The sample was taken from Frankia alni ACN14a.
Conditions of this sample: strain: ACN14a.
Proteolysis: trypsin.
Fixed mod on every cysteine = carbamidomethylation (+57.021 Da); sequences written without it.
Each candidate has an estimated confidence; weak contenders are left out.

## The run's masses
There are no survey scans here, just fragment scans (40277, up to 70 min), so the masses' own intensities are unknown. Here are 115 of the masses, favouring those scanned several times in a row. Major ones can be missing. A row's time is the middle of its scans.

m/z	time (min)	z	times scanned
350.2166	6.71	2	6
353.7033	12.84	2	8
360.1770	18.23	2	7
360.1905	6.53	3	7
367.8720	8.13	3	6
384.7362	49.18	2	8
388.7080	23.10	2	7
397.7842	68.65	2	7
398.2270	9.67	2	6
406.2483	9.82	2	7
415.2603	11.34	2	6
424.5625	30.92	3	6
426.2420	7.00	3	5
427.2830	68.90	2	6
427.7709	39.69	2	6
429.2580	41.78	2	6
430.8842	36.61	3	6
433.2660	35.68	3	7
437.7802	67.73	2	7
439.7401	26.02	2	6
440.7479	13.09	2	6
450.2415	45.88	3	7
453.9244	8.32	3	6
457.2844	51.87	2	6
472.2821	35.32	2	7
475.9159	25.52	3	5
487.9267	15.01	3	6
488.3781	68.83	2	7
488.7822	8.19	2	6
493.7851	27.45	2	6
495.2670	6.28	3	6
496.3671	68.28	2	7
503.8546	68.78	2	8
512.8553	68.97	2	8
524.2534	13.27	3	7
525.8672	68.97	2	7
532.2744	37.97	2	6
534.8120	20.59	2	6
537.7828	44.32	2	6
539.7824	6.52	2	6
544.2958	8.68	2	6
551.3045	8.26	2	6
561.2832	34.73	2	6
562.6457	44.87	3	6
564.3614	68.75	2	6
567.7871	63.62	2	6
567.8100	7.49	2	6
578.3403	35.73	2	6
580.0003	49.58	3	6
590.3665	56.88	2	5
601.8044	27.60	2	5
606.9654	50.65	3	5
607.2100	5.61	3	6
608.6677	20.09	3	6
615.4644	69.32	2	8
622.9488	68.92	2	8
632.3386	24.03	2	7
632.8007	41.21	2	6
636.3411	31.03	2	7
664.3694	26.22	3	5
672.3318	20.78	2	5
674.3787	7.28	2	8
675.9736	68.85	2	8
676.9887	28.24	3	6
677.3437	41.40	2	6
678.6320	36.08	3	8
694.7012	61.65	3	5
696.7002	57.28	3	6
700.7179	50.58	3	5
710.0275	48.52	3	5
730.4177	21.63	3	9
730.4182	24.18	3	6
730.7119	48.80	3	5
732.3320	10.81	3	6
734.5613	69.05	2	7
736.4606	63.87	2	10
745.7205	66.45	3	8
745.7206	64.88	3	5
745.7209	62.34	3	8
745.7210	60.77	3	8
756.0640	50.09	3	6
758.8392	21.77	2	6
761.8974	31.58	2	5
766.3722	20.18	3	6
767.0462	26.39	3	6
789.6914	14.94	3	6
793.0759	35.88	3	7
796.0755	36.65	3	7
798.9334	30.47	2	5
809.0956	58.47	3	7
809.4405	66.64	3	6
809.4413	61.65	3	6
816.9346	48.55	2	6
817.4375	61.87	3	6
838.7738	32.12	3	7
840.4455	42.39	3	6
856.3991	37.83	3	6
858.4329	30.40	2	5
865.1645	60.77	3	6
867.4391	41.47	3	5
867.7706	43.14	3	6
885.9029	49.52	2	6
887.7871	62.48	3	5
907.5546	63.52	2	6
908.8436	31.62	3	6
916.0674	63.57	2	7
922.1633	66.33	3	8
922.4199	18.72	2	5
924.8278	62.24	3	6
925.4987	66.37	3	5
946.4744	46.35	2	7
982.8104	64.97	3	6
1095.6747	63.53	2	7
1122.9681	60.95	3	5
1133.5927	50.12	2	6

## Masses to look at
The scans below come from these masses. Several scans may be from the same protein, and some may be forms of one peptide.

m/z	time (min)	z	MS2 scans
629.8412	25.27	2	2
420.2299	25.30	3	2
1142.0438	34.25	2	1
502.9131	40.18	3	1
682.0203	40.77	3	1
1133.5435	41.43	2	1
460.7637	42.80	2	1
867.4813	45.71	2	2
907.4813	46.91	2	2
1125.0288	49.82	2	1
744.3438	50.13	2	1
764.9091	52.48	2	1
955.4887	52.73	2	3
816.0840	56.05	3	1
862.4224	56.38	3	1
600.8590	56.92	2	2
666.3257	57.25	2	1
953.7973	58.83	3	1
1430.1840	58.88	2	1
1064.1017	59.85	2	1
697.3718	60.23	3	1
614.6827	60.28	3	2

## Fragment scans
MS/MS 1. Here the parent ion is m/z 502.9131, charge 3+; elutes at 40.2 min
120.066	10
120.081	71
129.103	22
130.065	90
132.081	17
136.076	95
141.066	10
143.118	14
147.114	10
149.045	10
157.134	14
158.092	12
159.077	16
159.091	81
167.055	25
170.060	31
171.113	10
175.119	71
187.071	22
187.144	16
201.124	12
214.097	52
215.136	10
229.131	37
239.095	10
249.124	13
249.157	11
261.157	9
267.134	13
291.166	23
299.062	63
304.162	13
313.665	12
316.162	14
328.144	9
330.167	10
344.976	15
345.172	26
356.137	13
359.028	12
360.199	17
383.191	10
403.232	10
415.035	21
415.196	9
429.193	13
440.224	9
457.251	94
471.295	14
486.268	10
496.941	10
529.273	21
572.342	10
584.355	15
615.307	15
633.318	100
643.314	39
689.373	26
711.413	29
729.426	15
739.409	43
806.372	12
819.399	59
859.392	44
Peptide call: ADLTIDAYGEPANR at M+1, 90%
Peak labels: 175.119 is y1 | 360.199 is y3 | 457.251 is y4 | 229.131 is y4^2 | 643.314 is y6 | 806.372 is y7 | 187.071 is b2 | 158.092 is y1-NH3 | 440.224 is y4-NH3 | 859.392 is y8-H2O | 383.191 is b4-H2O | 159.077 is a2 | 330.167 is internal DLT | 136.076 is Y immonium

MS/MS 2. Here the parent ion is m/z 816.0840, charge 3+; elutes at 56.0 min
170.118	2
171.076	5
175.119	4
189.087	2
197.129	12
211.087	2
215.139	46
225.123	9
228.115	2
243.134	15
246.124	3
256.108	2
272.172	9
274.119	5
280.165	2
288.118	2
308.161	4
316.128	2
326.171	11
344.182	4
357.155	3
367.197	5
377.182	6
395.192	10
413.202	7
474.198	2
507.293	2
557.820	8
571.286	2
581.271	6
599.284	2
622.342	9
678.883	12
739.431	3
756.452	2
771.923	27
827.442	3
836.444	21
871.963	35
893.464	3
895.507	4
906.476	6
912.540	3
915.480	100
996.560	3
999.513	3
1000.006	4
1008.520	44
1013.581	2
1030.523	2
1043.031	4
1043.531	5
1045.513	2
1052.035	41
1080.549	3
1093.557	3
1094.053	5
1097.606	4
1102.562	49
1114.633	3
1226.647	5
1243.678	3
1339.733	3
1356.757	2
Peptide call: ELTSWSAEWLETTGVNTLRPR, 99%
Peak labels: 175.119 is y1 | 272.172 is y2 | 756.452 is y6 | 912.540 is y8 | 1013.581 is y9 | 507.293 is y9^2 | 1114.633 is y10 | 557.820 is y10^2 | 1243.678 is y11 | 622.342 is y11^2 | 1356.757 is y12 | 678.883 is y12^2 | 771.923 is y13^2 | 836.444 is y14^2 | 871.963 is y15^2 | 915.480 is y16^2 | 1008.520 is y17^2 | 1052.035 is y18^2 | 1102.562 is y19^2 | 243.134 is b2 | 344.182 is b3 | 895.507 is y8-NH3 | 996.560 is y9-NH3 | 1097.606 is y10-NH3 | 1226.647 is y11-NH3 | 1339.733 is y12-NH3 | 827.442 is y14-H2O^2 | 906.476 is y16-H2O^2 | 999.513 is y17-H2O^2 | 1000.006 is y17-NH3^2 | 1043.031 is y18-H2O^2 | 1043.531 is y18-NH3^2 | 1093.557 is y19-H2O^2 | 1094.053 is y19-NH3^2 | 225.123 is b2-H2O | 326.171 is b3-H2O | 413.202 is b4-H2O | 599.284 is b5-H2O | 215.139 is a2 | 171.076 is internal TS-H2O | 189.087 is internal TS | 246.124 is internal SW-CO | 256.108 is internal SW-H2O | 274.119 is internal SW | 288.118 is internal SAE | 316.128 is internal EW | 474.198 is internal WSAE

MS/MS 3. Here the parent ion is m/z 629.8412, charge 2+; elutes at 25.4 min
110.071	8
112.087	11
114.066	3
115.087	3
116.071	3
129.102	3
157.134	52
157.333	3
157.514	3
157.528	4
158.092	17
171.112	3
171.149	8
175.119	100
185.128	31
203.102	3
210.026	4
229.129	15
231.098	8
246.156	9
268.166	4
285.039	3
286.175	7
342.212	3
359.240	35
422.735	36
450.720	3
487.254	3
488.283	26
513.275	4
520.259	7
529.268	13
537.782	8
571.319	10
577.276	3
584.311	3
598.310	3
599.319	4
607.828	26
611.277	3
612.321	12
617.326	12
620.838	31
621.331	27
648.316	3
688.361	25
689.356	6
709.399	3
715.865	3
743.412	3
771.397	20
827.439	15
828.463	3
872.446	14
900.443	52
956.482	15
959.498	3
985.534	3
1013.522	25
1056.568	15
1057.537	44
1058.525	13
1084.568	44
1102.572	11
Peptide call: ALTERAEELAR, 99%
Peak labels: 175.119 is y1 | 246.156 is y2 | 359.240 is y3 | 488.283 is y4 | 617.326 is y5 | 688.361 is y6 | 422.735 is y7^2 | 487.254 is y8^2 | 537.782 is y9^2 | 185.128 is b2 | 286.175 is b3 | 571.319 is b5 | 771.397 is b7 | 900.443 is b8 | 450.720 is b8^2 | 1013.522 is b9 | 1084.568 is b10 | 158.092 is y1-NH3 | 229.129 is y2-NH3 | 342.212 is y3-NH3 | 599.319 is y5-H2O | 827.439 is y7-NH3 | 956.482 is y8-NH3 | 529.268 is y9-NH3^2 | 268.166 is b3-H2O | 157.134 is a2 | 872.446 is a8 | 985.534 is a9 | 1056.568 is a10 | 620.838 is prec-H2O^2 | 621.331 is prec-NH3^2 | 203.102 is internal TE-CO | 231.098 is internal TE | 112.087 is R-NH3 immonium

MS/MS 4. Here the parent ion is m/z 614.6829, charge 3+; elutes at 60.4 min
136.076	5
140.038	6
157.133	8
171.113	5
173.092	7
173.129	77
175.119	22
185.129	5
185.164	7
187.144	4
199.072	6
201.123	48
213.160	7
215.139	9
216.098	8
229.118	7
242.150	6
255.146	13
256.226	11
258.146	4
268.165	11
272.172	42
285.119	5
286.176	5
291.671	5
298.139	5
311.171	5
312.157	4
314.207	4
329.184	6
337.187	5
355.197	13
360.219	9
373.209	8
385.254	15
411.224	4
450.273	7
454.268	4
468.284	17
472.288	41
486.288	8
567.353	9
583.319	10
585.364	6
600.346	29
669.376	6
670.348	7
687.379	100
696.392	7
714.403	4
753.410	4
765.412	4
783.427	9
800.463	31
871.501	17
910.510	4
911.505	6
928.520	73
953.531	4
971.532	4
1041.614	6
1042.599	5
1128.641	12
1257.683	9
Peptide call: SLATLVESIGAISQSLPR, 99%
Peak labels: 175.119 is y1 | 272.172 is y2 | 385.254 is y3 | 472.288 is y4 | 600.346 is y5 | 687.379 is y6 | 800.463 is y7 | 871.501 is y8 | 928.520 is y9 | 1041.614 is y10 | 1128.641 is y11 | 1257.683 is y12 | 201.123 is b2 | 373.209 is b4 | 486.288 is b5 | 585.364 is b6 | 714.403 is b7 | 971.532 is b10 | 255.146 is y2-NH3 | 583.319 is y5-NH3 | 291.671 is y5-H2O^2 | 670.348 is y6-NH3 | 910.510 is y9-H2O | 355.197 is b4-H2O | 468.284 is b5-H2O | 567.353 is b6-H2O | 696.392 is b7-H2O | 783.427 is b8-H2O | 953.531 is b10-H2O | 173.129 is a2 | 157.133 is internal LA-CO | 171.113 is internal IG | 173.092 is internal AT | 185.129 is internal LA | 185.164 is internal LV-CO | 187.144 is internal TL-CO | 213.160 is internal LV | 215.139 is internal TL | 216.098 is internal SQ | 229.118 is internal VE | 242.150 is internal IGA | 258.146 is internal SIG | 268.165 is internal LAT-H2O | 286.176 is internal LAT | 311.171 is internal ISQ-H2O | 314.207 is internal TLV | 329.184 is internal ISQ

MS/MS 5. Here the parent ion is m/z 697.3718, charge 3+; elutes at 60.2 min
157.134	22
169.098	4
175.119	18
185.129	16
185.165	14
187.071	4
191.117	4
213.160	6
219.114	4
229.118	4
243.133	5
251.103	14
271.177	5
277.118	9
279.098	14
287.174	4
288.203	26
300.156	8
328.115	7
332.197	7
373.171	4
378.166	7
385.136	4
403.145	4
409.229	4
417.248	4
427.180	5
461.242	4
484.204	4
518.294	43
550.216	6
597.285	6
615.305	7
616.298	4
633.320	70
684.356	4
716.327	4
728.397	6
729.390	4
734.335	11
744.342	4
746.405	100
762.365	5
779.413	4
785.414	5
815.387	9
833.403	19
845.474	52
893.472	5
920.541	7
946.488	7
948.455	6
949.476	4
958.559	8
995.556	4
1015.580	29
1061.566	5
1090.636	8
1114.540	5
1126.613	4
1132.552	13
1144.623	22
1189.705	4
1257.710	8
Peptide call: ALFEGTDVIEGLVLDTELR, 99%
Peak labels: 175.119 is y1 | 288.203 is y2 | 417.248 is y3 | 518.294 is y4 | 633.320 is y5 | 746.405 is y6 | 845.474 is y7 | 958.559 is y8 | 1015.580 is y9 | 1144.623 is y10 | 1257.710 is y11 | 185.129 is b2 | 332.197 is b3 | 461.242 is b4 | 734.335 is b7 | 833.403 is b8 | 946.488 is b9 | 1132.552 is b11 | 271.177 is y2-NH3 | 615.305 is y5-H2O | 616.298 is y5-NH3 | 728.397 is y6-H2O | 1126.613 is y10-H2O | 716.327 is b7-H2O | 815.387 is b8-H2O | 1114.540 is b11-H2O | 157.134 is a2 | 185.165 is internal VI-CO | 187.071 is internal EG | 213.160 is internal VI | 229.118 is internal LD | 243.133 is internal IE | 277.118 is internal FE | 300.156 is internal IEG | 373.171 is internal GTDV | 403.145 is internal EGTD

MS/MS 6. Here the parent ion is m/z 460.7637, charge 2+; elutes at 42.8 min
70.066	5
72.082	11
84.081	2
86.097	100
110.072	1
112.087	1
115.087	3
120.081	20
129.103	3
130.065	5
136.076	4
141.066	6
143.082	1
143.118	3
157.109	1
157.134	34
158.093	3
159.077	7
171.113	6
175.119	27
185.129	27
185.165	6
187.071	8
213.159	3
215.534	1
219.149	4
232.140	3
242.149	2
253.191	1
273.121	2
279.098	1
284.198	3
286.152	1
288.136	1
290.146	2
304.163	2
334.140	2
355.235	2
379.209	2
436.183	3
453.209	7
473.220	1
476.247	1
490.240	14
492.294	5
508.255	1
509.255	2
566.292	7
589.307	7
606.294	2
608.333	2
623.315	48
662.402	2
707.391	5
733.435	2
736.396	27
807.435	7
Peptide call: LAIGLYDR, 99%
Peak labels: 175.119 is y1 | 290.146 is y2 | 453.209 is y3 | 566.292 is y4 | 623.315 is y5 | 736.396 is y6 | 807.435 is y7 | 185.129 is b2 | 355.235 is b4 | 157.109 is y1-H2O | 158.093 is y1-NH3 | 273.121 is y2-NH3 | 436.183 is y3-NH3 | 606.294 is y5-NH3 | 157.134 is a2 | 143.118 is internal IG-CO | 171.113 is internal IG | 242.149 is internal AIG | 279.098 is internal YD | 284.198 is internal IGL | 86.097 is L/I immonium | 112.087 is R-NH3 immonium | 136.076 is Y immonium

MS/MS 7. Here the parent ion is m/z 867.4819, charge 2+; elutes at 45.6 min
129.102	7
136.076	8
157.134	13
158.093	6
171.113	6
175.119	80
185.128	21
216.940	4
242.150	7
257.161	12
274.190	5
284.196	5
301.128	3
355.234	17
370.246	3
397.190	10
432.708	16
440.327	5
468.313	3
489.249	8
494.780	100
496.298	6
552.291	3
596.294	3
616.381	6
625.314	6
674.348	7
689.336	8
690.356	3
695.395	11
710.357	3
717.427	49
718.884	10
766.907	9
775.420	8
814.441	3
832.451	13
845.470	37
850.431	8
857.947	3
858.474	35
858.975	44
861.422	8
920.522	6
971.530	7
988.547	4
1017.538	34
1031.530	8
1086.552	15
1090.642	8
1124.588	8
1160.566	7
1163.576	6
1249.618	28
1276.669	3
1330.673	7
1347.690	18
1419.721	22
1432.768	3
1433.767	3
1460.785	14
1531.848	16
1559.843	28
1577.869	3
Relative to scan 6, the neutral mass is about 813.44 Da heavier. The peaks in common include scan 6's b2, b4 and y1.
Peptide call: LAIGLYDRDTTGALVR, 99%
Peak labels: 175.119 is y1 | 274.190 is y2 | 616.381 is y6 | 717.427 is y7 | 832.451 is y8 | 988.547 is y9 | 494.780 is y9^2 | 552.291 is y10^2 | 718.884 is y13^2 | 775.420 is y14^2 | 185.128 is b2 | 355.234 is b4 | 468.313 is b5 | 1017.538 is b9 | 1276.669 is b12 | 1347.690 is b13 | 674.348 is b13^2 | 1460.785 is b14 | 1559.843 is b15 | 158.093 is y1-NH3 | 257.161 is y2-NH3 | 370.246 is y3-NH3 | 814.441 is y8-H2O | 971.530 is y9-NH3 | 1086.552 is y10-NH3 | 1249.618 is y11-NH3 | 625.314 is y11-NH3^2 | 1419.721 is y13-NH3 | 710.357 is y13-NH3^2 | 766.907 is y14-NH3^2 | 1330.673 is b13-NH3 | 157.134 is a2 | 1531.848 is a15 | 858.474 is prec-H2O^2 | 858.975 is prec-NH3^2 | 171.113 is internal IG | 242.150 is internal AIG | 284.196 is internal IGL | 136.076 is Y immonium

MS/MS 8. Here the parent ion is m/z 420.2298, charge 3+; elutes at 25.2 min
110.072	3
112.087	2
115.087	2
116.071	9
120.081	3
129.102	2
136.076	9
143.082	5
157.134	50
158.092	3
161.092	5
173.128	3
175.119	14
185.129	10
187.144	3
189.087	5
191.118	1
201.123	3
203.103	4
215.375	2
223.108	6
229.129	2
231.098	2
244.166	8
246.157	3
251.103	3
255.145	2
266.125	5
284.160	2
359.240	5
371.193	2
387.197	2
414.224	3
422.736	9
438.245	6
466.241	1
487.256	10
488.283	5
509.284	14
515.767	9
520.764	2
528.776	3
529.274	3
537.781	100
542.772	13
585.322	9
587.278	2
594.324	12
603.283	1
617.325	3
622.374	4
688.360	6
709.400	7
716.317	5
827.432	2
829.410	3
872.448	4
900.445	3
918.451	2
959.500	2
The same neutral mass as scan 3, at another charge and at about the same time. The peaks in common include that scan's y2, y3, y4, y5, y6, y7^2, y8^2 and y9^2.
Peptide call: ALTERAEELAR, 99%
Peak labels: 175.119 is y1 | 246.157 is y2 | 359.240 is y3 | 488.283 is y4 | 617.325 is y5 | 688.360 is y6 | 422.736 is y7^2 | 487.256 is y8^2 | 537.781 is y9^2 | 594.324 is y10^2 | 185.129 is b2 | 900.445 is b8 | 158.092 is y1-NH3 | 229.129 is y2-NH3 | 827.432 is y7-NH3 | 528.776 is y9-H2O^2 | 585.322 is y10-H2O^2 | 157.134 is a2 | 872.448 is a8 | 414.224 is prec-H2O^3 | 203.103 is internal TE-CO | 231.098 is internal TE | 387.197 is internal TER | 112.087 is R-NH3 immonium | 529.274 is y9-H2O^2 isotope
Likely also present: STLSYSIAGHPK (3+, m/z 420.89): 189.087 is b2 | 244.166 is y2 | 438.245 is y4 | 509.284 is y5 | 709.400 is y7 | 959.500 is y9

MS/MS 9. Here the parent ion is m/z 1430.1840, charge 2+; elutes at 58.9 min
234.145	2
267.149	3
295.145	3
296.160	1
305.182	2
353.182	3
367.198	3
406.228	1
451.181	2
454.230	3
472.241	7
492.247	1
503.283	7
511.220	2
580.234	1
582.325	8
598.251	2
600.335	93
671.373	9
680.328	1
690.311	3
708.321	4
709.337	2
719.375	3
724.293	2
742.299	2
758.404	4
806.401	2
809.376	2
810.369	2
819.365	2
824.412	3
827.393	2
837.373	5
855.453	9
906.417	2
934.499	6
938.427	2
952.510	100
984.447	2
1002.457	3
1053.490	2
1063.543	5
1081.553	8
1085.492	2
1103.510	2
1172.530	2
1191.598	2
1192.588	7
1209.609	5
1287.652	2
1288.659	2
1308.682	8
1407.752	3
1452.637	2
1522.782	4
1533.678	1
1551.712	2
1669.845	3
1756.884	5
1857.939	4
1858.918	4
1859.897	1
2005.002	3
Peptide call: FFTDSSGLFTSFDVVQEPPSAPPTASK, 99%
Peak labels: 234.145 is y2 | 305.182 is y3 | 406.228 is y4 | 503.283 is y5 | 600.335 is y6 | 671.373 is y7 | 758.404 is y8 | 855.453 is y9 | 952.510 is y10 | 1081.553 is y11 | 1209.609 is y12 | 1308.682 is y13 | 1407.752 is y14 | 1522.782 is y15 | 1669.845 is y16 | 1756.884 is y17 | 1857.939 is y18 | 2005.002 is y19 | 295.145 is b2 | 511.220 is b4 | 598.251 is b5 | 742.299 is b7 | 1002.457 is b9 | 1103.510 is b10 | 1452.637 is b13 | 1551.712 is b14 | 582.325 is y6-H2O | 934.499 is y10-H2O | 1063.543 is y11-H2O | 1191.598 is y12-H2O | 1192.588 is y12-NH3 | 724.293 is b7-H2O | 837.373 is b8-H2O | 984.447 is b9-H2O | 1085.492 is b10-H2O | 1172.530 is b11-H2O | 1533.678 is b14-H2O | 267.149 is a2 | 296.160 is internal PPT | 353.182 is internal PPSA | 367.198 is internal APPT | 451.181 is internal FTDS | 454.230 is internal VQEP

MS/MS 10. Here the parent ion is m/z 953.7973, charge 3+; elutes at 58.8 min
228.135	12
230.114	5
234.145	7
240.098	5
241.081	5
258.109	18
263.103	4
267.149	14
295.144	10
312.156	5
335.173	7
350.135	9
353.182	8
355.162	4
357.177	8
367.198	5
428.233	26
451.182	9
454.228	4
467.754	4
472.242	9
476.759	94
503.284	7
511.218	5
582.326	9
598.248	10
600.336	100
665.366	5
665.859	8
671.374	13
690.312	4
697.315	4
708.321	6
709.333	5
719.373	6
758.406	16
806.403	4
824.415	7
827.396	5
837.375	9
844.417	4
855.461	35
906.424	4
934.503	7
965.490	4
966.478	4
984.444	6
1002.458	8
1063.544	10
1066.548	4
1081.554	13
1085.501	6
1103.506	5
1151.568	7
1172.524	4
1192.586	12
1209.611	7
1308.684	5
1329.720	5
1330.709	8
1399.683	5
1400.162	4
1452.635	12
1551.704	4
The same neutral mass as scan 9, in a different charge state and at about the same time. Recurring here: scan 9's y5, y6, y7, y8, y9, y11, y12 and y13.
Peptide call: FFTDSSGLFTSFDVVQEPPSAPPTASK, 99%
Peak labels: 234.145 is y2 | 503.284 is y5 | 600.336 is y6 | 671.374 is y7 | 758.406 is y8 | 855.461 is y9 | 428.233 is y9^2 | 476.759 is y10^2 | 1081.554 is y11 | 1209.611 is y12 | 1308.684 is y13 | 295.144 is b2 | 511.218 is b4 | 598.248 is b5 | 1002.458 is b9 | 1103.506 is b10 | 1452.635 is b13 | 1551.704 is b14 | 582.326 is y6-H2O | 934.503 is y10-H2O | 467.754 is y10-H2O^2 | 1063.544 is y11-H2O | 1192.586 is y12-NH3 | 837.375 is b8-H2O | 984.444 is b9-H2O | 1085.501 is b10-H2O | 1172.524 is b11-H2O | 267.149 is a2 | 228.135 is internal VQ | 230.114 is internal QE-CO | 240.098 is internal QE-H2O | 258.109 is internal QE | 263.103 is internal FD | 350.135 is internal SFD | 353.182 is internal PPSA | 355.162 is internal QEP | 357.177 is internal VQE | 367.198 is internal APPT | 451.182 is internal FTDS | 454.228 is internal VQEP

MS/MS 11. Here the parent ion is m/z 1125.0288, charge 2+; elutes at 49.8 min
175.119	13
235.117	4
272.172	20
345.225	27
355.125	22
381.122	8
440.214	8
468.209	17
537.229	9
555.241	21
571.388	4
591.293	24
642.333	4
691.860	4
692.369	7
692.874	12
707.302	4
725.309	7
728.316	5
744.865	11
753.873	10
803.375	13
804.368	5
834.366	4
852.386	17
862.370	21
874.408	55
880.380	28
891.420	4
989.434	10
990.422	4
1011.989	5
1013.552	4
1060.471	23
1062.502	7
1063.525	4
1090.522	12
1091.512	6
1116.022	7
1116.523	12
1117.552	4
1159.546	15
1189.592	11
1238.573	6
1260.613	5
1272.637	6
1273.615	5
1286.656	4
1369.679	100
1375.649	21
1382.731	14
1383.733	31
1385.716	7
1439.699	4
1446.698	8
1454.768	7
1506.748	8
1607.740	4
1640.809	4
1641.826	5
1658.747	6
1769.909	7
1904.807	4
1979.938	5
Peptide call: [-17.0265]-QDQLSSTHPIVADAPDMDAVR, 99%
Peak labels: 175.119 is y1 | 345.225 is y3 | 591.293 is y5 | 803.375 is y7 | 874.408 is y8 | 989.434 is y9 | 1060.471 is y10 | 1159.546 is y11 | 1272.637 is y12 | 1369.679 is y13 | 1506.748 is y14 | 753.873 is y14^2 | 891.420 is y17^2 | 1011.989 is y19^2 | 355.125 is b3 | 468.209 is b4 | 555.241 is b5 | 880.380 is b8 | 1090.522 is b10 | 1189.592 is b11 | 1260.613 is b12 | 1375.649 is b13 | 1446.698 is b14 | 1658.747 is b16 | 1904.807 is b18 | 744.865 is y14-H2O^2 | 537.229 is b5-H2O | 725.309 is b7-H2O | 862.370 is b8-H2O | 440.214 is a4 | 852.386 is a8 | 1116.022 is prec-H2O^2 | 1116.523 is prec-NH3^2 | 235.117 is internal HP

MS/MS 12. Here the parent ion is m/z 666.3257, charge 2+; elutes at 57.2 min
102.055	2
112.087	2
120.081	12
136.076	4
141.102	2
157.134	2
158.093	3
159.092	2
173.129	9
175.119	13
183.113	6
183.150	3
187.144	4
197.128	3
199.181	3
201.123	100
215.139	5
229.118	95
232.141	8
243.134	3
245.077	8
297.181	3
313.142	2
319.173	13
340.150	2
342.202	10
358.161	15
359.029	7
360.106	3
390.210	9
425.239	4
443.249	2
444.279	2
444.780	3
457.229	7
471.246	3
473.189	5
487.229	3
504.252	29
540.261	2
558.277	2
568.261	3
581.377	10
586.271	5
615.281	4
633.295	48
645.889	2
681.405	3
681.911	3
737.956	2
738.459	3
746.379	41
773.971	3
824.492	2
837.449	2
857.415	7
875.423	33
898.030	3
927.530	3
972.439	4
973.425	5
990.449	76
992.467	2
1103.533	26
Peptide call: DLLDELENASGR, 99%
Peak labels: 175.119 is y1 | 232.141 is y2 | 319.173 is y3 | 390.210 is y4 | 504.252 is y5 | 633.295 is y6 | 746.379 is y7 | 875.423 is y8 | 990.449 is y9 | 1103.533 is y10 | 229.118 is b2 | 342.202 is b3 | 457.229 is b4 | 586.271 is b5 | 158.093 is y1-NH3 | 487.229 is y5-NH3 | 615.281 is y6-H2O | 857.415 is y8-H2O | 972.439 is y9-H2O | 973.425 is y9-NH3 | 568.261 is b5-H2O | 201.123 is a2 | 558.277 is a5 | 215.139 is internal EL-CO | 243.134 is internal EL | 245.077 is internal DE | 340.150 is internal LDE-H2O | 358.161 is internal LDE | 471.246 is internal LLDE | 102.055 is E immonium | 112.087 is R-NH3 immonium

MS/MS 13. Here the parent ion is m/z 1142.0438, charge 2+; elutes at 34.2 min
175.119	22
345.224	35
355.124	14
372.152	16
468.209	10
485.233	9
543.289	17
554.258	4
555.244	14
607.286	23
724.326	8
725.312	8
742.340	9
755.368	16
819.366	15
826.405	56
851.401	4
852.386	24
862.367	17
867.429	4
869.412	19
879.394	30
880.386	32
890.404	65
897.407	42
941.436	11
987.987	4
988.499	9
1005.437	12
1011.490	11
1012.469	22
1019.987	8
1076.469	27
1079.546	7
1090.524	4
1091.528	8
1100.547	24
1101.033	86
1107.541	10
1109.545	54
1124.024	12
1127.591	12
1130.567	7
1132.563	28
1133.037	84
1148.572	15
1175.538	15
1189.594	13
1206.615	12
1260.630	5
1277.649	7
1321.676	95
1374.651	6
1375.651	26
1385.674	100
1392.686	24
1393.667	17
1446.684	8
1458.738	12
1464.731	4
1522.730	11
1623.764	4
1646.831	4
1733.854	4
Peptide call: QDQLSSTHPIVADAPDM[+15.9949]DAVR at M+1, 99%
Peak labels: 175.119 is y1 | 345.224 is y3 | 607.286 is y5 | 819.366 is y7 | 890.404 is y8 | 1005.437 is y9 | 1076.469 is y10 | 1175.538 is y11 | 1385.674 is y13 | 1522.730 is y14 | 372.152 is b3 | 485.233 is b4 | 897.407 is b8 | 1107.541 is b10 | 1206.615 is b11 | 1277.649 is b12 | 1392.686 is b13 | 543.289 is y5-CH4SO | 755.368 is y7-CH4SO | 826.405 is y8-CH4SO | 941.436 is y9-CH4SO | 1012.469 is y10-CH4SO | 1321.676 is y13-CH4SO | 1458.738 is y14-CH4SO | 1733.854 is y17-CH4SO | 1011.490 is y19-NH3^2 | 355.124 is b3-NH3 | 468.209 is b4-NH3 | 554.258 is b5-H2O | 555.244 is b5-NH3 | 742.340 is b7-H2O | 879.394 is b8-H2O | 880.386 is b8-NH3 | 1090.524 is b10-NH3 | 1189.594 is b11-NH3 | 1260.630 is b12-NH3 | 1375.651 is b13-NH3 | 1446.684 is b14-NH3 | 869.412 is a8 | 1079.546 is a10 | 1109.545 is prec-CH4SO^2 | 1133.037 is prec-NH3^2 | 1091.528 is b10-NH3 isotope

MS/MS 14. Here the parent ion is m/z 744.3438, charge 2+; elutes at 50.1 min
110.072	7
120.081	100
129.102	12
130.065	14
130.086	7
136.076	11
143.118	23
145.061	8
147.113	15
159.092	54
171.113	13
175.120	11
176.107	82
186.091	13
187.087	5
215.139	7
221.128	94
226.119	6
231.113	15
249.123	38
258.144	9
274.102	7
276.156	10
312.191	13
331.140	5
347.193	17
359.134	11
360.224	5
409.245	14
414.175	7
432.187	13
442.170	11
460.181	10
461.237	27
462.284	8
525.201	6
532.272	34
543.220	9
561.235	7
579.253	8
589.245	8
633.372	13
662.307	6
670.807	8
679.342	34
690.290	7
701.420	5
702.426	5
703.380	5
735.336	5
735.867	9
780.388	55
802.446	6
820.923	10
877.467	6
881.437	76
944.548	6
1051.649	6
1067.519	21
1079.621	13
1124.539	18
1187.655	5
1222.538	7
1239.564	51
Peptide call: FTN[+0.9840]GWTTFANAEK, 99%
Peak labels: 147.113 is y1 | 276.156 is y2 | 347.193 is y3 | 461.237 is y4 | 532.272 is y5 | 679.342 is y6 | 780.388 is y7 | 881.437 is y8 | 1067.519 is y9 | 1124.539 is y10 | 1239.564 is y11 | 670.807 is y12^2 | 249.123 is b2 | 129.102 is y1-H2O | 130.086 is y1-NH3 | 258.144 is y2-H2O | 1222.538 is y11-NH3 | 231.113 is b2-H2O | 589.245 is b5-H2O | 690.290 is b6-H2O | 221.128 is a2 | 735.336 is prec-H2O^2 | 274.102 is internal TN[+0.9840]G | 359.134 is internal N[+0.9840]GW | 460.181 is internal TN[+0.9840]GW | 120.081 is F immonium | 159.092 is W immonium

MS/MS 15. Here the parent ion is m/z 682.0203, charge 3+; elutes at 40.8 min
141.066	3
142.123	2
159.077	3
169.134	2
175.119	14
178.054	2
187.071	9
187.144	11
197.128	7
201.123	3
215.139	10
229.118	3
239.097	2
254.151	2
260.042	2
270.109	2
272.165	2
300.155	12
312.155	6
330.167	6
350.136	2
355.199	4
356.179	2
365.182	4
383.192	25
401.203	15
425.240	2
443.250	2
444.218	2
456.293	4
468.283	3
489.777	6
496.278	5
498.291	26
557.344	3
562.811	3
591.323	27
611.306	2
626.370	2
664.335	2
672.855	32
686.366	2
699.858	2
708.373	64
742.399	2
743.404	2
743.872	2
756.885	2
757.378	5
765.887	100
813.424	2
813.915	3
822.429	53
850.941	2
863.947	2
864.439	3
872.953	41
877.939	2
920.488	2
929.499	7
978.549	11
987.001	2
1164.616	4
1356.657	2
Peptide call: ADLTIDAYGEPANRTPALR, 99%
Peak labels: 175.119 is y1 | 456.293 is y4 | 557.344 is y5 | 498.291 is y9^2 | 562.811 is y10^2 | 591.323 is y11^2 | 672.855 is y12^2 | 708.373 is y13^2 | 765.887 is y14^2 | 822.429 is y15^2 | 872.953 is y16^2 | 929.499 is y17^2 | 987.001 is y18^2 | 187.071 is b2 | 300.155 is b3 | 401.203 is b4 | 978.549 is y9-NH3 | 489.777 is y9-NH3^2 | 1164.616 is y11-NH3 | 664.335 is y12-NH3^2 | 699.858 is y13-NH3^2 | 756.885 is y14-H2O^2 | 757.378 is y14-NH3^2 | 813.424 is y15-H2O^2 | 813.915 is y15-NH3^2 | 863.947 is y16-H2O^2 | 864.439 is y16-NH3^2 | 920.488 is y17-H2O^2 | 383.192 is b4-H2O | 496.278 is b5-H2O | 611.306 is b6-H2O | 159.077 is a2 | 187.144 is internal LT-CO | 197.128 is internal LT-H2O | 201.123 is internal DL-CO | 215.139 is internal LT | 229.118 is internal DL | 312.155 is internal DLT-H2O | 330.167 is internal DLT | 350.136 is internal DAY | 443.250 is internal DLTI

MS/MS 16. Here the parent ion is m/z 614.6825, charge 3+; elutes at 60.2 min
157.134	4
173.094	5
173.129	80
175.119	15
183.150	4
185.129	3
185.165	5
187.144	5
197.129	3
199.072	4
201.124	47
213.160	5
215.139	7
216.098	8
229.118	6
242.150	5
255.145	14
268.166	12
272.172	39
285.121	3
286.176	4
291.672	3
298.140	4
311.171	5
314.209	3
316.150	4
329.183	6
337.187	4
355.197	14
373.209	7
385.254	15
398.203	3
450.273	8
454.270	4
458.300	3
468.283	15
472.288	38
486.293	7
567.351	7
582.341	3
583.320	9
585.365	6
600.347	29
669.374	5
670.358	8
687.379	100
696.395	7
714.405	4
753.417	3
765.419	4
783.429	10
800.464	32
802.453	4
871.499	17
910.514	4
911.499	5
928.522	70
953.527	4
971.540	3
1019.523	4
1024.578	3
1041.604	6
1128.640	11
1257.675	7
The same precursor as scan 4 and at about the same time. Shared peaks include scan 4's y5, y6, y7, y8, y9, y10, y11 and y12.
Peptide call: SLATLVESIGAISQSLPR, 99%
Peak labels: 175.119 is y1 | 272.172 is y2 | 385.254 is y3 | 472.288 is y4 | 600.347 is y5 | 687.379 is y6 | 800.464 is y7 | 871.499 is y8 | 928.522 is y9 | 1041.604 is y10 | 1128.640 is y11 | 1257.675 is y12 | 201.124 is b2 | 373.209 is b4 | 486.293 is b5 | 585.365 is b6 | 714.405 is b7 | 971.540 is b10 | 255.145 is y2-NH3 | 582.341 is y5-H2O | 583.320 is y5-NH3 | 291.672 is y5-H2O^2 | 669.374 is y6-H2O | 670.358 is y6-NH3 | 910.514 is y9-H2O | 911.499 is y9-NH3 | 355.197 is b4-H2O | 468.283 is b5-H2O | 567.351 is b6-H2O | 696.395 is b7-H2O | 783.429 is b8-H2O | 953.527 is b10-H2O | 173.129 is a2 | 458.300 is a5 | 157.134 is internal LA-CO | 173.094 is internal AT | 185.129 is internal LA | 185.165 is internal LV-CO | 187.144 is internal TL-CO | 197.129 is internal TL-H2O | 213.160 is internal LV | 215.139 is internal TL | 216.098 is internal SQ | 229.118 is internal VE | 242.150 is internal IGA | 268.166 is internal LAT-H2O | 286.176 is internal LAT | 298.140 is internal VES-H2O | 311.171 is internal ISQ-H2O | 314.209 is internal TLV | 316.150 is internal VES | 329.183 is internal ISQ

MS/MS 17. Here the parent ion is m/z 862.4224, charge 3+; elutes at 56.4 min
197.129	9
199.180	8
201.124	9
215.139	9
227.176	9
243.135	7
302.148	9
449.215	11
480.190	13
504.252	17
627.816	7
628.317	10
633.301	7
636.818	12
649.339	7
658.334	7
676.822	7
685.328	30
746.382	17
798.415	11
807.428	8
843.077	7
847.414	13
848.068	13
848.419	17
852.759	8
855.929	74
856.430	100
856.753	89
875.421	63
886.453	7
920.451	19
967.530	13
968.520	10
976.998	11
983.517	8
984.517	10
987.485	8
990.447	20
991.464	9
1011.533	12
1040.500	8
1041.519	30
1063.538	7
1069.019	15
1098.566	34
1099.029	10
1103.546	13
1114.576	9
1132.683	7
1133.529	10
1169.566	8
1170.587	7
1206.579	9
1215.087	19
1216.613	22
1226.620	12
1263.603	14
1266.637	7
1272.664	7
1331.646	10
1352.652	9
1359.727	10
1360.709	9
Relative to scan 12, the neutral mass is about 1253.61 Da heavier. Shared peaks include that scan's y5, y6, y7, y8, y9 and y10.
Peptide call: RYEYANTSLRDLLDELENASGR, 99%
Peak labels: 504.252 is y5 | 633.301 is y6 | 746.382 is y7 | 875.421 is y8 | 990.447 is y9 | 1103.546 is y10 | 1216.613 is y11 | 1331.646 is y12 | 987.485 is y18^2 | 1069.019 is y19^2 | 1215.087 is y21^2 | 449.215 is b3 | 627.816 is b10^2 | 685.328 is b11^2 | 798.415 is b13^2 | 855.929 is b14^2 | 920.451 is b15^2 | 976.998 is b16^2 | 1041.519 is b17^2 | 302.148 is y3-NH3 | 886.453 is y16-NH3^2 | 1206.579 is y21-NH3^2 | 676.822 is b11-NH3^2 | 847.414 is b14-NH3^2 | 856.430 is prec-H2O^3 | 856.753 is prec-NH3^3 | 199.180 is internal LL-CO | 201.124 is internal SL | 215.139 is internal EL-CO | 227.176 is internal LL | 243.135 is internal EL | 628.317 is b10^2 isotope

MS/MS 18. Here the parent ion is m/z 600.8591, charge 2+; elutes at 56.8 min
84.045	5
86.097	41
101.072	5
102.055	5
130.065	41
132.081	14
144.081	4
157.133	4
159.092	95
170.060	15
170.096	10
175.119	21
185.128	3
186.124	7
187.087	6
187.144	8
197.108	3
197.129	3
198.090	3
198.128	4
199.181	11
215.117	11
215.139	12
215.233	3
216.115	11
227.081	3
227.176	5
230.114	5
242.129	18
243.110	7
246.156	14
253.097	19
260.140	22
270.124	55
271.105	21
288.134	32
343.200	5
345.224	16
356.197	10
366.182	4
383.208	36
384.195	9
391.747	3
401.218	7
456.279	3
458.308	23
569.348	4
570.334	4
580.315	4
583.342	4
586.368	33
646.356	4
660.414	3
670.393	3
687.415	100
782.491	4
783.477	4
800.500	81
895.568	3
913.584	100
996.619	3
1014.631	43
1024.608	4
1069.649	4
Peptide call: WTLLTQLVAR, 99%
Peak labels: 175.119 is y1 | 246.156 is y2 | 345.224 is y3 | 458.308 is y4 | 586.368 is y5 | 687.415 is y6 | 800.500 is y7 | 913.584 is y8 | 1014.631 is y9 | 288.134 is b2 | 401.218 is b3 | 670.393 is y6-NH3 | 782.491 is y7-H2O | 783.477 is y7-NH3 | 391.747 is y7-H2O^2 | 895.568 is y8-H2O | 996.619 is y9-H2O | 270.124 is b2-H2O | 383.208 is b3-H2O | 260.140 is a2 | 187.144 is internal TL-CO | 197.129 is internal TL-H2O | 199.181 is internal LL-CO | 215.139 is internal TL | 227.176 is internal LL | 230.114 is internal TQ | 343.200 is internal LTQ | 456.279 is internal LLTQ | 84.045 is Q-NH3 immonium | 86.097 is L/I immonium | 101.072 is Q immonium | 159.092 is W immonium

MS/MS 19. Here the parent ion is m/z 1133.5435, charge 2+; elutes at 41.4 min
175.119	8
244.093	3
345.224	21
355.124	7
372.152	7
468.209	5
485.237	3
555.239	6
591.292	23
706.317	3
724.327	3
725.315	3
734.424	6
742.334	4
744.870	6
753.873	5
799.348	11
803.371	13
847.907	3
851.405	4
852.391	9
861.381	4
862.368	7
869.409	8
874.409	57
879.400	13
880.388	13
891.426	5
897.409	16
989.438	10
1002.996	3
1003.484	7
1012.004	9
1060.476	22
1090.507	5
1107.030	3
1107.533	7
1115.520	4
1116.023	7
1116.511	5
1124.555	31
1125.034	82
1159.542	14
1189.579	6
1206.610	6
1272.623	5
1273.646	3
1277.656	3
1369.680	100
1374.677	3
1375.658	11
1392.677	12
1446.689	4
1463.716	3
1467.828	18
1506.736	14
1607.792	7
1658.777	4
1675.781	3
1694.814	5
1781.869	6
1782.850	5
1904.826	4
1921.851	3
Relative to scan 11, this peptide measures about 17.03 Da heavier. Recurring here: that scan's y10, y11, y12, y13, y14, y14^2, y17^2 and y19^2. Moved by the same mass: scan 11's b3 to 372.152, b4 to 485.237, b8 to 897.409, b10 to 1107.533, b11 to 1206.610.
Peptide call: QDQLSSTHPIVADAPDMDAVR, 99%
Peak labels: 175.119 is y1 | 345.224 is y3 | 591.292 is y5 | 706.317 is y6 | 803.371 is y7 | 874.409 is y8 | 989.438 is y9 | 1060.476 is y10 | 1159.542 is y11 | 1272.623 is y12 | 1369.680 is y13 | 1506.736 is y14 | 753.873 is y14^2 | 1607.792 is y15 | 1694.814 is y16 | 847.907 is y16^2 | 1781.869 is y17 | 891.426 is y17^2 | 1012.004 is y19^2 | 244.093 is b2 | 372.152 is b3 | 485.237 is b4 | 897.409 is b8 | 1107.533 is b10 | 1206.610 is b11 | 1277.656 is b12 | 1392.677 is b13 | 1463.716 is b14 | 1675.781 is b16 | 1921.851 is b18 | 744.870 is y14-H2O^2 | 1002.996 is y19-H2O^2 | 1003.484 is y19-NH3^2 | 355.124 is b3-NH3 | 468.209 is b4-NH3 | 555.239 is b5-NH3 | 742.334 is b7-H2O | 879.400 is b8-H2O | 880.388 is b8-NH3 | 1090.507 is b10-NH3 | 1189.579 is b11-NH3 | 1374.677 is b13-H2O | 1375.658 is b13-NH3 | 1446.689 is b14-NH3 | 1658.777 is b16-NH3 | 1904.826 is b18-NH3 | 869.409 is a8 | 1125.034 is prec-NH3^2

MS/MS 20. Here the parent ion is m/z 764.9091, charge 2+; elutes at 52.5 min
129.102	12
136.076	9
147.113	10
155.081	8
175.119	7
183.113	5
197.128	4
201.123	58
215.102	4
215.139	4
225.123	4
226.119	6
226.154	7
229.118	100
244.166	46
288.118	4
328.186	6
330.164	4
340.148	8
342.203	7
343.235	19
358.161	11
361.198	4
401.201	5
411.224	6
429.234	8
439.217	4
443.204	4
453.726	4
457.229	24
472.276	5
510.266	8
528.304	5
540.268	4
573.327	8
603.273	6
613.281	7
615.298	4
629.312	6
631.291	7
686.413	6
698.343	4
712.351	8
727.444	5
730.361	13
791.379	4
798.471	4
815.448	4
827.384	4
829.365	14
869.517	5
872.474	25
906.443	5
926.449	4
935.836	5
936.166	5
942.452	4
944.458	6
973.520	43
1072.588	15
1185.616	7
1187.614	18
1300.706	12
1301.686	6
Peptide call: VELDVTGELTEVPK, 99%
Peak labels: 147.113 is y1 | 244.166 is y2 | 343.235 is y3 | 472.276 is y4 | 573.327 is y5 | 686.413 is y6 | 815.448 is y7 | 872.474 is y8 | 973.520 is y9 | 1072.588 is y10 | 1187.614 is y11 | 1300.706 is y12 | 229.118 is b2 | 342.203 is b3 | 457.229 is b4 | 129.102 is y1-H2O | 226.154 is y2-H2O | 439.217 is b4-H2O | 201.123 is a2 | 429.234 is a4 | 197.128 is internal VP | 215.102 is internal DV | 215.139 is internal LT | 288.118 is internal TGE | 328.186 is internal LDV | 330.164 is internal TEV | 340.148 is internal ELD-H2O | 358.161 is internal ELD | 401.201 is internal TGEL

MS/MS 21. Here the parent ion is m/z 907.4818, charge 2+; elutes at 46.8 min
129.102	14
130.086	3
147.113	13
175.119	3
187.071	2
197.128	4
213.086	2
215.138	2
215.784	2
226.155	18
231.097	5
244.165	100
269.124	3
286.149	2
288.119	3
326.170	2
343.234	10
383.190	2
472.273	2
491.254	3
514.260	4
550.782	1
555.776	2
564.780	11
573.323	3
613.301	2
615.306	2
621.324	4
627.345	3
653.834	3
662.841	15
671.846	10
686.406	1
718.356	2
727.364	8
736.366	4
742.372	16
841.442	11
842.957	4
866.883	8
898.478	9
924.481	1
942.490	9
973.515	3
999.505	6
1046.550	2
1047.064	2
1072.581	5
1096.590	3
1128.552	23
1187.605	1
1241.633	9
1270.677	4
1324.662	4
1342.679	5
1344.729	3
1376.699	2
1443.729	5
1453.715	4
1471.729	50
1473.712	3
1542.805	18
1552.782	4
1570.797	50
Relative to scan 20, this peptide measures about 285.15 Da heavier. The peaks in common include that scan's y2, y3, y4, y5, y6, y9, y10 and y11. Shifted by that mass: scan 20's b2 to 514.260 (b4 here), b3 to 627.345 (b5 here), b4 to 742.372 (b6 here).
Peptide call: ERVELDVTGELTEVPK, 99%
Peak labels: 147.113 is y1 | 244.165 is y2 | 343.234 is y3 | 472.273 is y4 | 573.323 is y5 | 686.406 is y6 | 973.515 is y9 | 1072.581 is y10 | 1187.605 is y11 | 842.957 is y15^2 | 286.149 is b2 | 514.260 is b4 | 627.345 is b5 | 742.372 is b6 | 841.442 is b7 | 942.490 is b8 | 999.505 is b9 | 1128.552 is b10 | 564.780 is b10^2 | 1241.633 is b11 | 621.324 is b11^2 | 1342.679 is b12 | 671.846 is b12^2 | 1471.729 is b13 | 736.366 is b13^2 | 1570.797 is b14 | 129.102 is y1-H2O | 130.086 is y1-NH3 | 226.155 is y2-H2O | 269.124 is b2-NH3 | 924.481 is b8-H2O | 491.254 is b9-H2O^2 | 555.776 is b10-H2O^2 | 1324.662 is b12-H2O | 662.841 is b12-H2O^2 | 1453.715 is b13-H2O | 727.364 is b13-H2O^2 | 1552.782 is b14-H2O | 1443.729 is a13 | 1542.805 is a14 | 898.478 is prec-H2O^2 | 187.071 is internal GE | 197.128 is internal VP | 213.086 is internal TE-H2O | 215.138 is internal LT | 231.097 is internal TE | 288.119 is internal TGE | 326.170 is internal EVP

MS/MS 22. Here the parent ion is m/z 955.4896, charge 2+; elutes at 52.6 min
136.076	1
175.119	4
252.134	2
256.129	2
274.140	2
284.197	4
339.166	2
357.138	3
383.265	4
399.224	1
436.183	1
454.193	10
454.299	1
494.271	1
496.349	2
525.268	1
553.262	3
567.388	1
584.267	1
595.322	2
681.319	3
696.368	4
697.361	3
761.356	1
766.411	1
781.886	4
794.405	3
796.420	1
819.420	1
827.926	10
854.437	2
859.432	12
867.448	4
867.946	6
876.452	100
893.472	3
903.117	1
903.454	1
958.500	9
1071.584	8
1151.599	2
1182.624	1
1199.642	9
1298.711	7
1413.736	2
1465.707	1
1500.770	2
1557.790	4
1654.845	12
Peptide call: SAPPGSDVQLVYTTTFAR, 99%
Peak labels: 175.119 is y1 | 494.271 is y4 | 595.322 is y5 | 696.368 is y6 | 859.432 is y7 | 958.500 is y8 | 1071.584 is y9 | 1199.642 is y10 | 1298.711 is y11 | 1413.736 is y12 | 1500.770 is y13 | 1557.790 is y14 | 1654.845 is y15 | 827.926 is y15^2 | 876.452 is y16^2 | 256.129 is b3 | 1182.624 is y10-NH3 | 819.420 is y15-NH3^2 | 867.448 is y16-H2O^2 | 867.946 is y16-NH3^2 | 903.454 is y17-NH3^2 | 252.134 is internal PPG | 339.166 is internal PPGS | 357.138 is internal PGSD | 454.193 is internal PPGSD | 553.262 is internal PPGSDV | 584.267 is internal PGSDVQ | 136.076 is Y immonium

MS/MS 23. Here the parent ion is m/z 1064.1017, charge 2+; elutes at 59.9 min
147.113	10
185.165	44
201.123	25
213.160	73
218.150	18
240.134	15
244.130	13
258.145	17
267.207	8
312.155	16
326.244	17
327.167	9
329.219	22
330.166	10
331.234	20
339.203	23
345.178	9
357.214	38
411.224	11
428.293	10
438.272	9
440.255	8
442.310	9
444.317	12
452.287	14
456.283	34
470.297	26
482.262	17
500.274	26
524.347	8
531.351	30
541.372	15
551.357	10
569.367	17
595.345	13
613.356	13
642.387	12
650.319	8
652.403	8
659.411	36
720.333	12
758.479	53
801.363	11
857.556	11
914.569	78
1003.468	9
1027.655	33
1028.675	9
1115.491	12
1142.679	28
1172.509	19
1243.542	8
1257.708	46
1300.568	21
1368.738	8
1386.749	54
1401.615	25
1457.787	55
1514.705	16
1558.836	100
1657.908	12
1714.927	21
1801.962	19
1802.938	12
Peptide call: LVLSGVTAEDDIGVVQSLLAK, 99%
Peak labels: 147.113 is y1 | 218.150 is y2 | 331.234 is y3 | 444.317 is y4 | 531.351 is y5 | 659.411 is y6 | 758.479 is y7 | 914.569 is y9 | 1027.655 is y10 | 1142.679 is y11 | 1257.708 is y12 | 1386.749 is y13 | 1457.787 is y14 | 1558.836 is y15 | 1657.908 is y16 | 1714.927 is y17 | 1801.962 is y18 | 213.160 is b2 | 326.244 is b3 | 470.297 is b5 | 569.367 is b6 | 201.123 is y2-NH3 | 642.387 is y6-NH3 | 1368.738 is y13-H2O | 452.287 is b5-H2O | 551.357 is b6-H2O | 652.403 is b7-H2O | 185.165 is a2 | 541.372 is a6 | 240.134 is internal LSG-H2O | 244.130 is internal SGV | 258.145 is internal LSG | 345.178 is internal SGVT | 357.214 is internal VLSG
Likely also present: DLTVAIITGAGGTFCSGMDLK (2+, m/z 1064.03): 330.166 is b3 | 500.274 is b5 | 613.356 is b6 | 650.319 is y6 | 1115.491 is y10 | 1172.509 is y11 | 1243.542 is y12 | 1300.568 is y13 | 1401.615 is y14 | 1514.705 is y15

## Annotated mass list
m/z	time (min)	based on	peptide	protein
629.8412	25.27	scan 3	ALTERAEELAR	Aminopeptidase N (Q0RPM3)
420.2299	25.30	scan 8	ALTERAEELAR	Aminopeptidase N (Q0RPM3)
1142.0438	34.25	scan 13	QDQLSSTHPIVADAPDM[+15.9949]DAVR at M+1	Aminopeptidase N (Q0RPM3)
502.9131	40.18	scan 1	ADLTIDAYGEPANR at M+1	Aminopeptidase N (Q0RPM3)
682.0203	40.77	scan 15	ADLTIDAYGEPANRTPALR	Aminopeptidase N (Q0RPM3)
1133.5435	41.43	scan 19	QDQLSSTHPIVADAPDMDAVR	Aminopeptidase N (Q0RPM3)
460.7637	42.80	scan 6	LAIGLYDR	Aminopeptidase N (Q0RPM3)
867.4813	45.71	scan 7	LAIGLYDRDTTGALVR	Aminopeptidase N (Q0RPM3)
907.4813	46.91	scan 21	ERVELDVTGELTEVPK	Aminopeptidase N (Q0RPM3)
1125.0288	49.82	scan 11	[-17.0265]-QDQLSSTHPIVADAPDMDAVR	Aminopeptidase N (Q0RPM3)
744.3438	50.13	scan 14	FTN[+0.9840]GWTTFANAEK	Aminopeptidase N (Q0RPM3)
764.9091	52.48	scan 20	VELDVTGELTEVPK	Aminopeptidase N (Q0RPM3)
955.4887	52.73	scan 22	SAPPGSDVQLVYTTTFAR	Aminopeptidase N (Q0RPM3)
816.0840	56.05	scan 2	ELTSWSAEWLETTGVNTLRPR	Aminopeptidase N (Q0RPM3)
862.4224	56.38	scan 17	RYEYANTSLRDLLDELENASGR	Aminopeptidase N (Q0RPM3)
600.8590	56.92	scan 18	WTLLTQLVAR	Aminopeptidase N (Q0RPM3)
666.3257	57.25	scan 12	DLLDELENASGR	Aminopeptidase N (Q0RPM3)
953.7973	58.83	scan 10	FFTDSSGLFTSFDVVQEPPSAPPTASK	Aminopeptidase N (Q0RPM3)
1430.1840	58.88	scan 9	FFTDSSGLFTSFDVVQEPPSAPPTASK	Aminopeptidase N (Q0RPM3)
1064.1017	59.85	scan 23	LVLSGVTAEDDIGVVQSLLAK	Aminopeptidase N (Q0RPM3)
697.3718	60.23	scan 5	ALFEGTDVIEGLVLDTELR	Aminopeptidase N (Q0RPM3)
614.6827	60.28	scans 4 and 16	SLATLVESIGAISQSLPR	Aminopeptidase N (Q0RPM3)

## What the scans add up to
- Scans 1, 2, 3, 4, 5, 6, 7, 8, 9, 10, 11, 12, 13, 14, 15, 16, 17, 18, 19, 20, 21, 22 and 23: 18 peptides of Aminopeptidase N (FRAAL1858, Q0RPM3). These scans cover residues 335-347, 353-373, 410-479, 486-501, 503-518, 546-563, 587-655 and 667-695 of its 849 residues.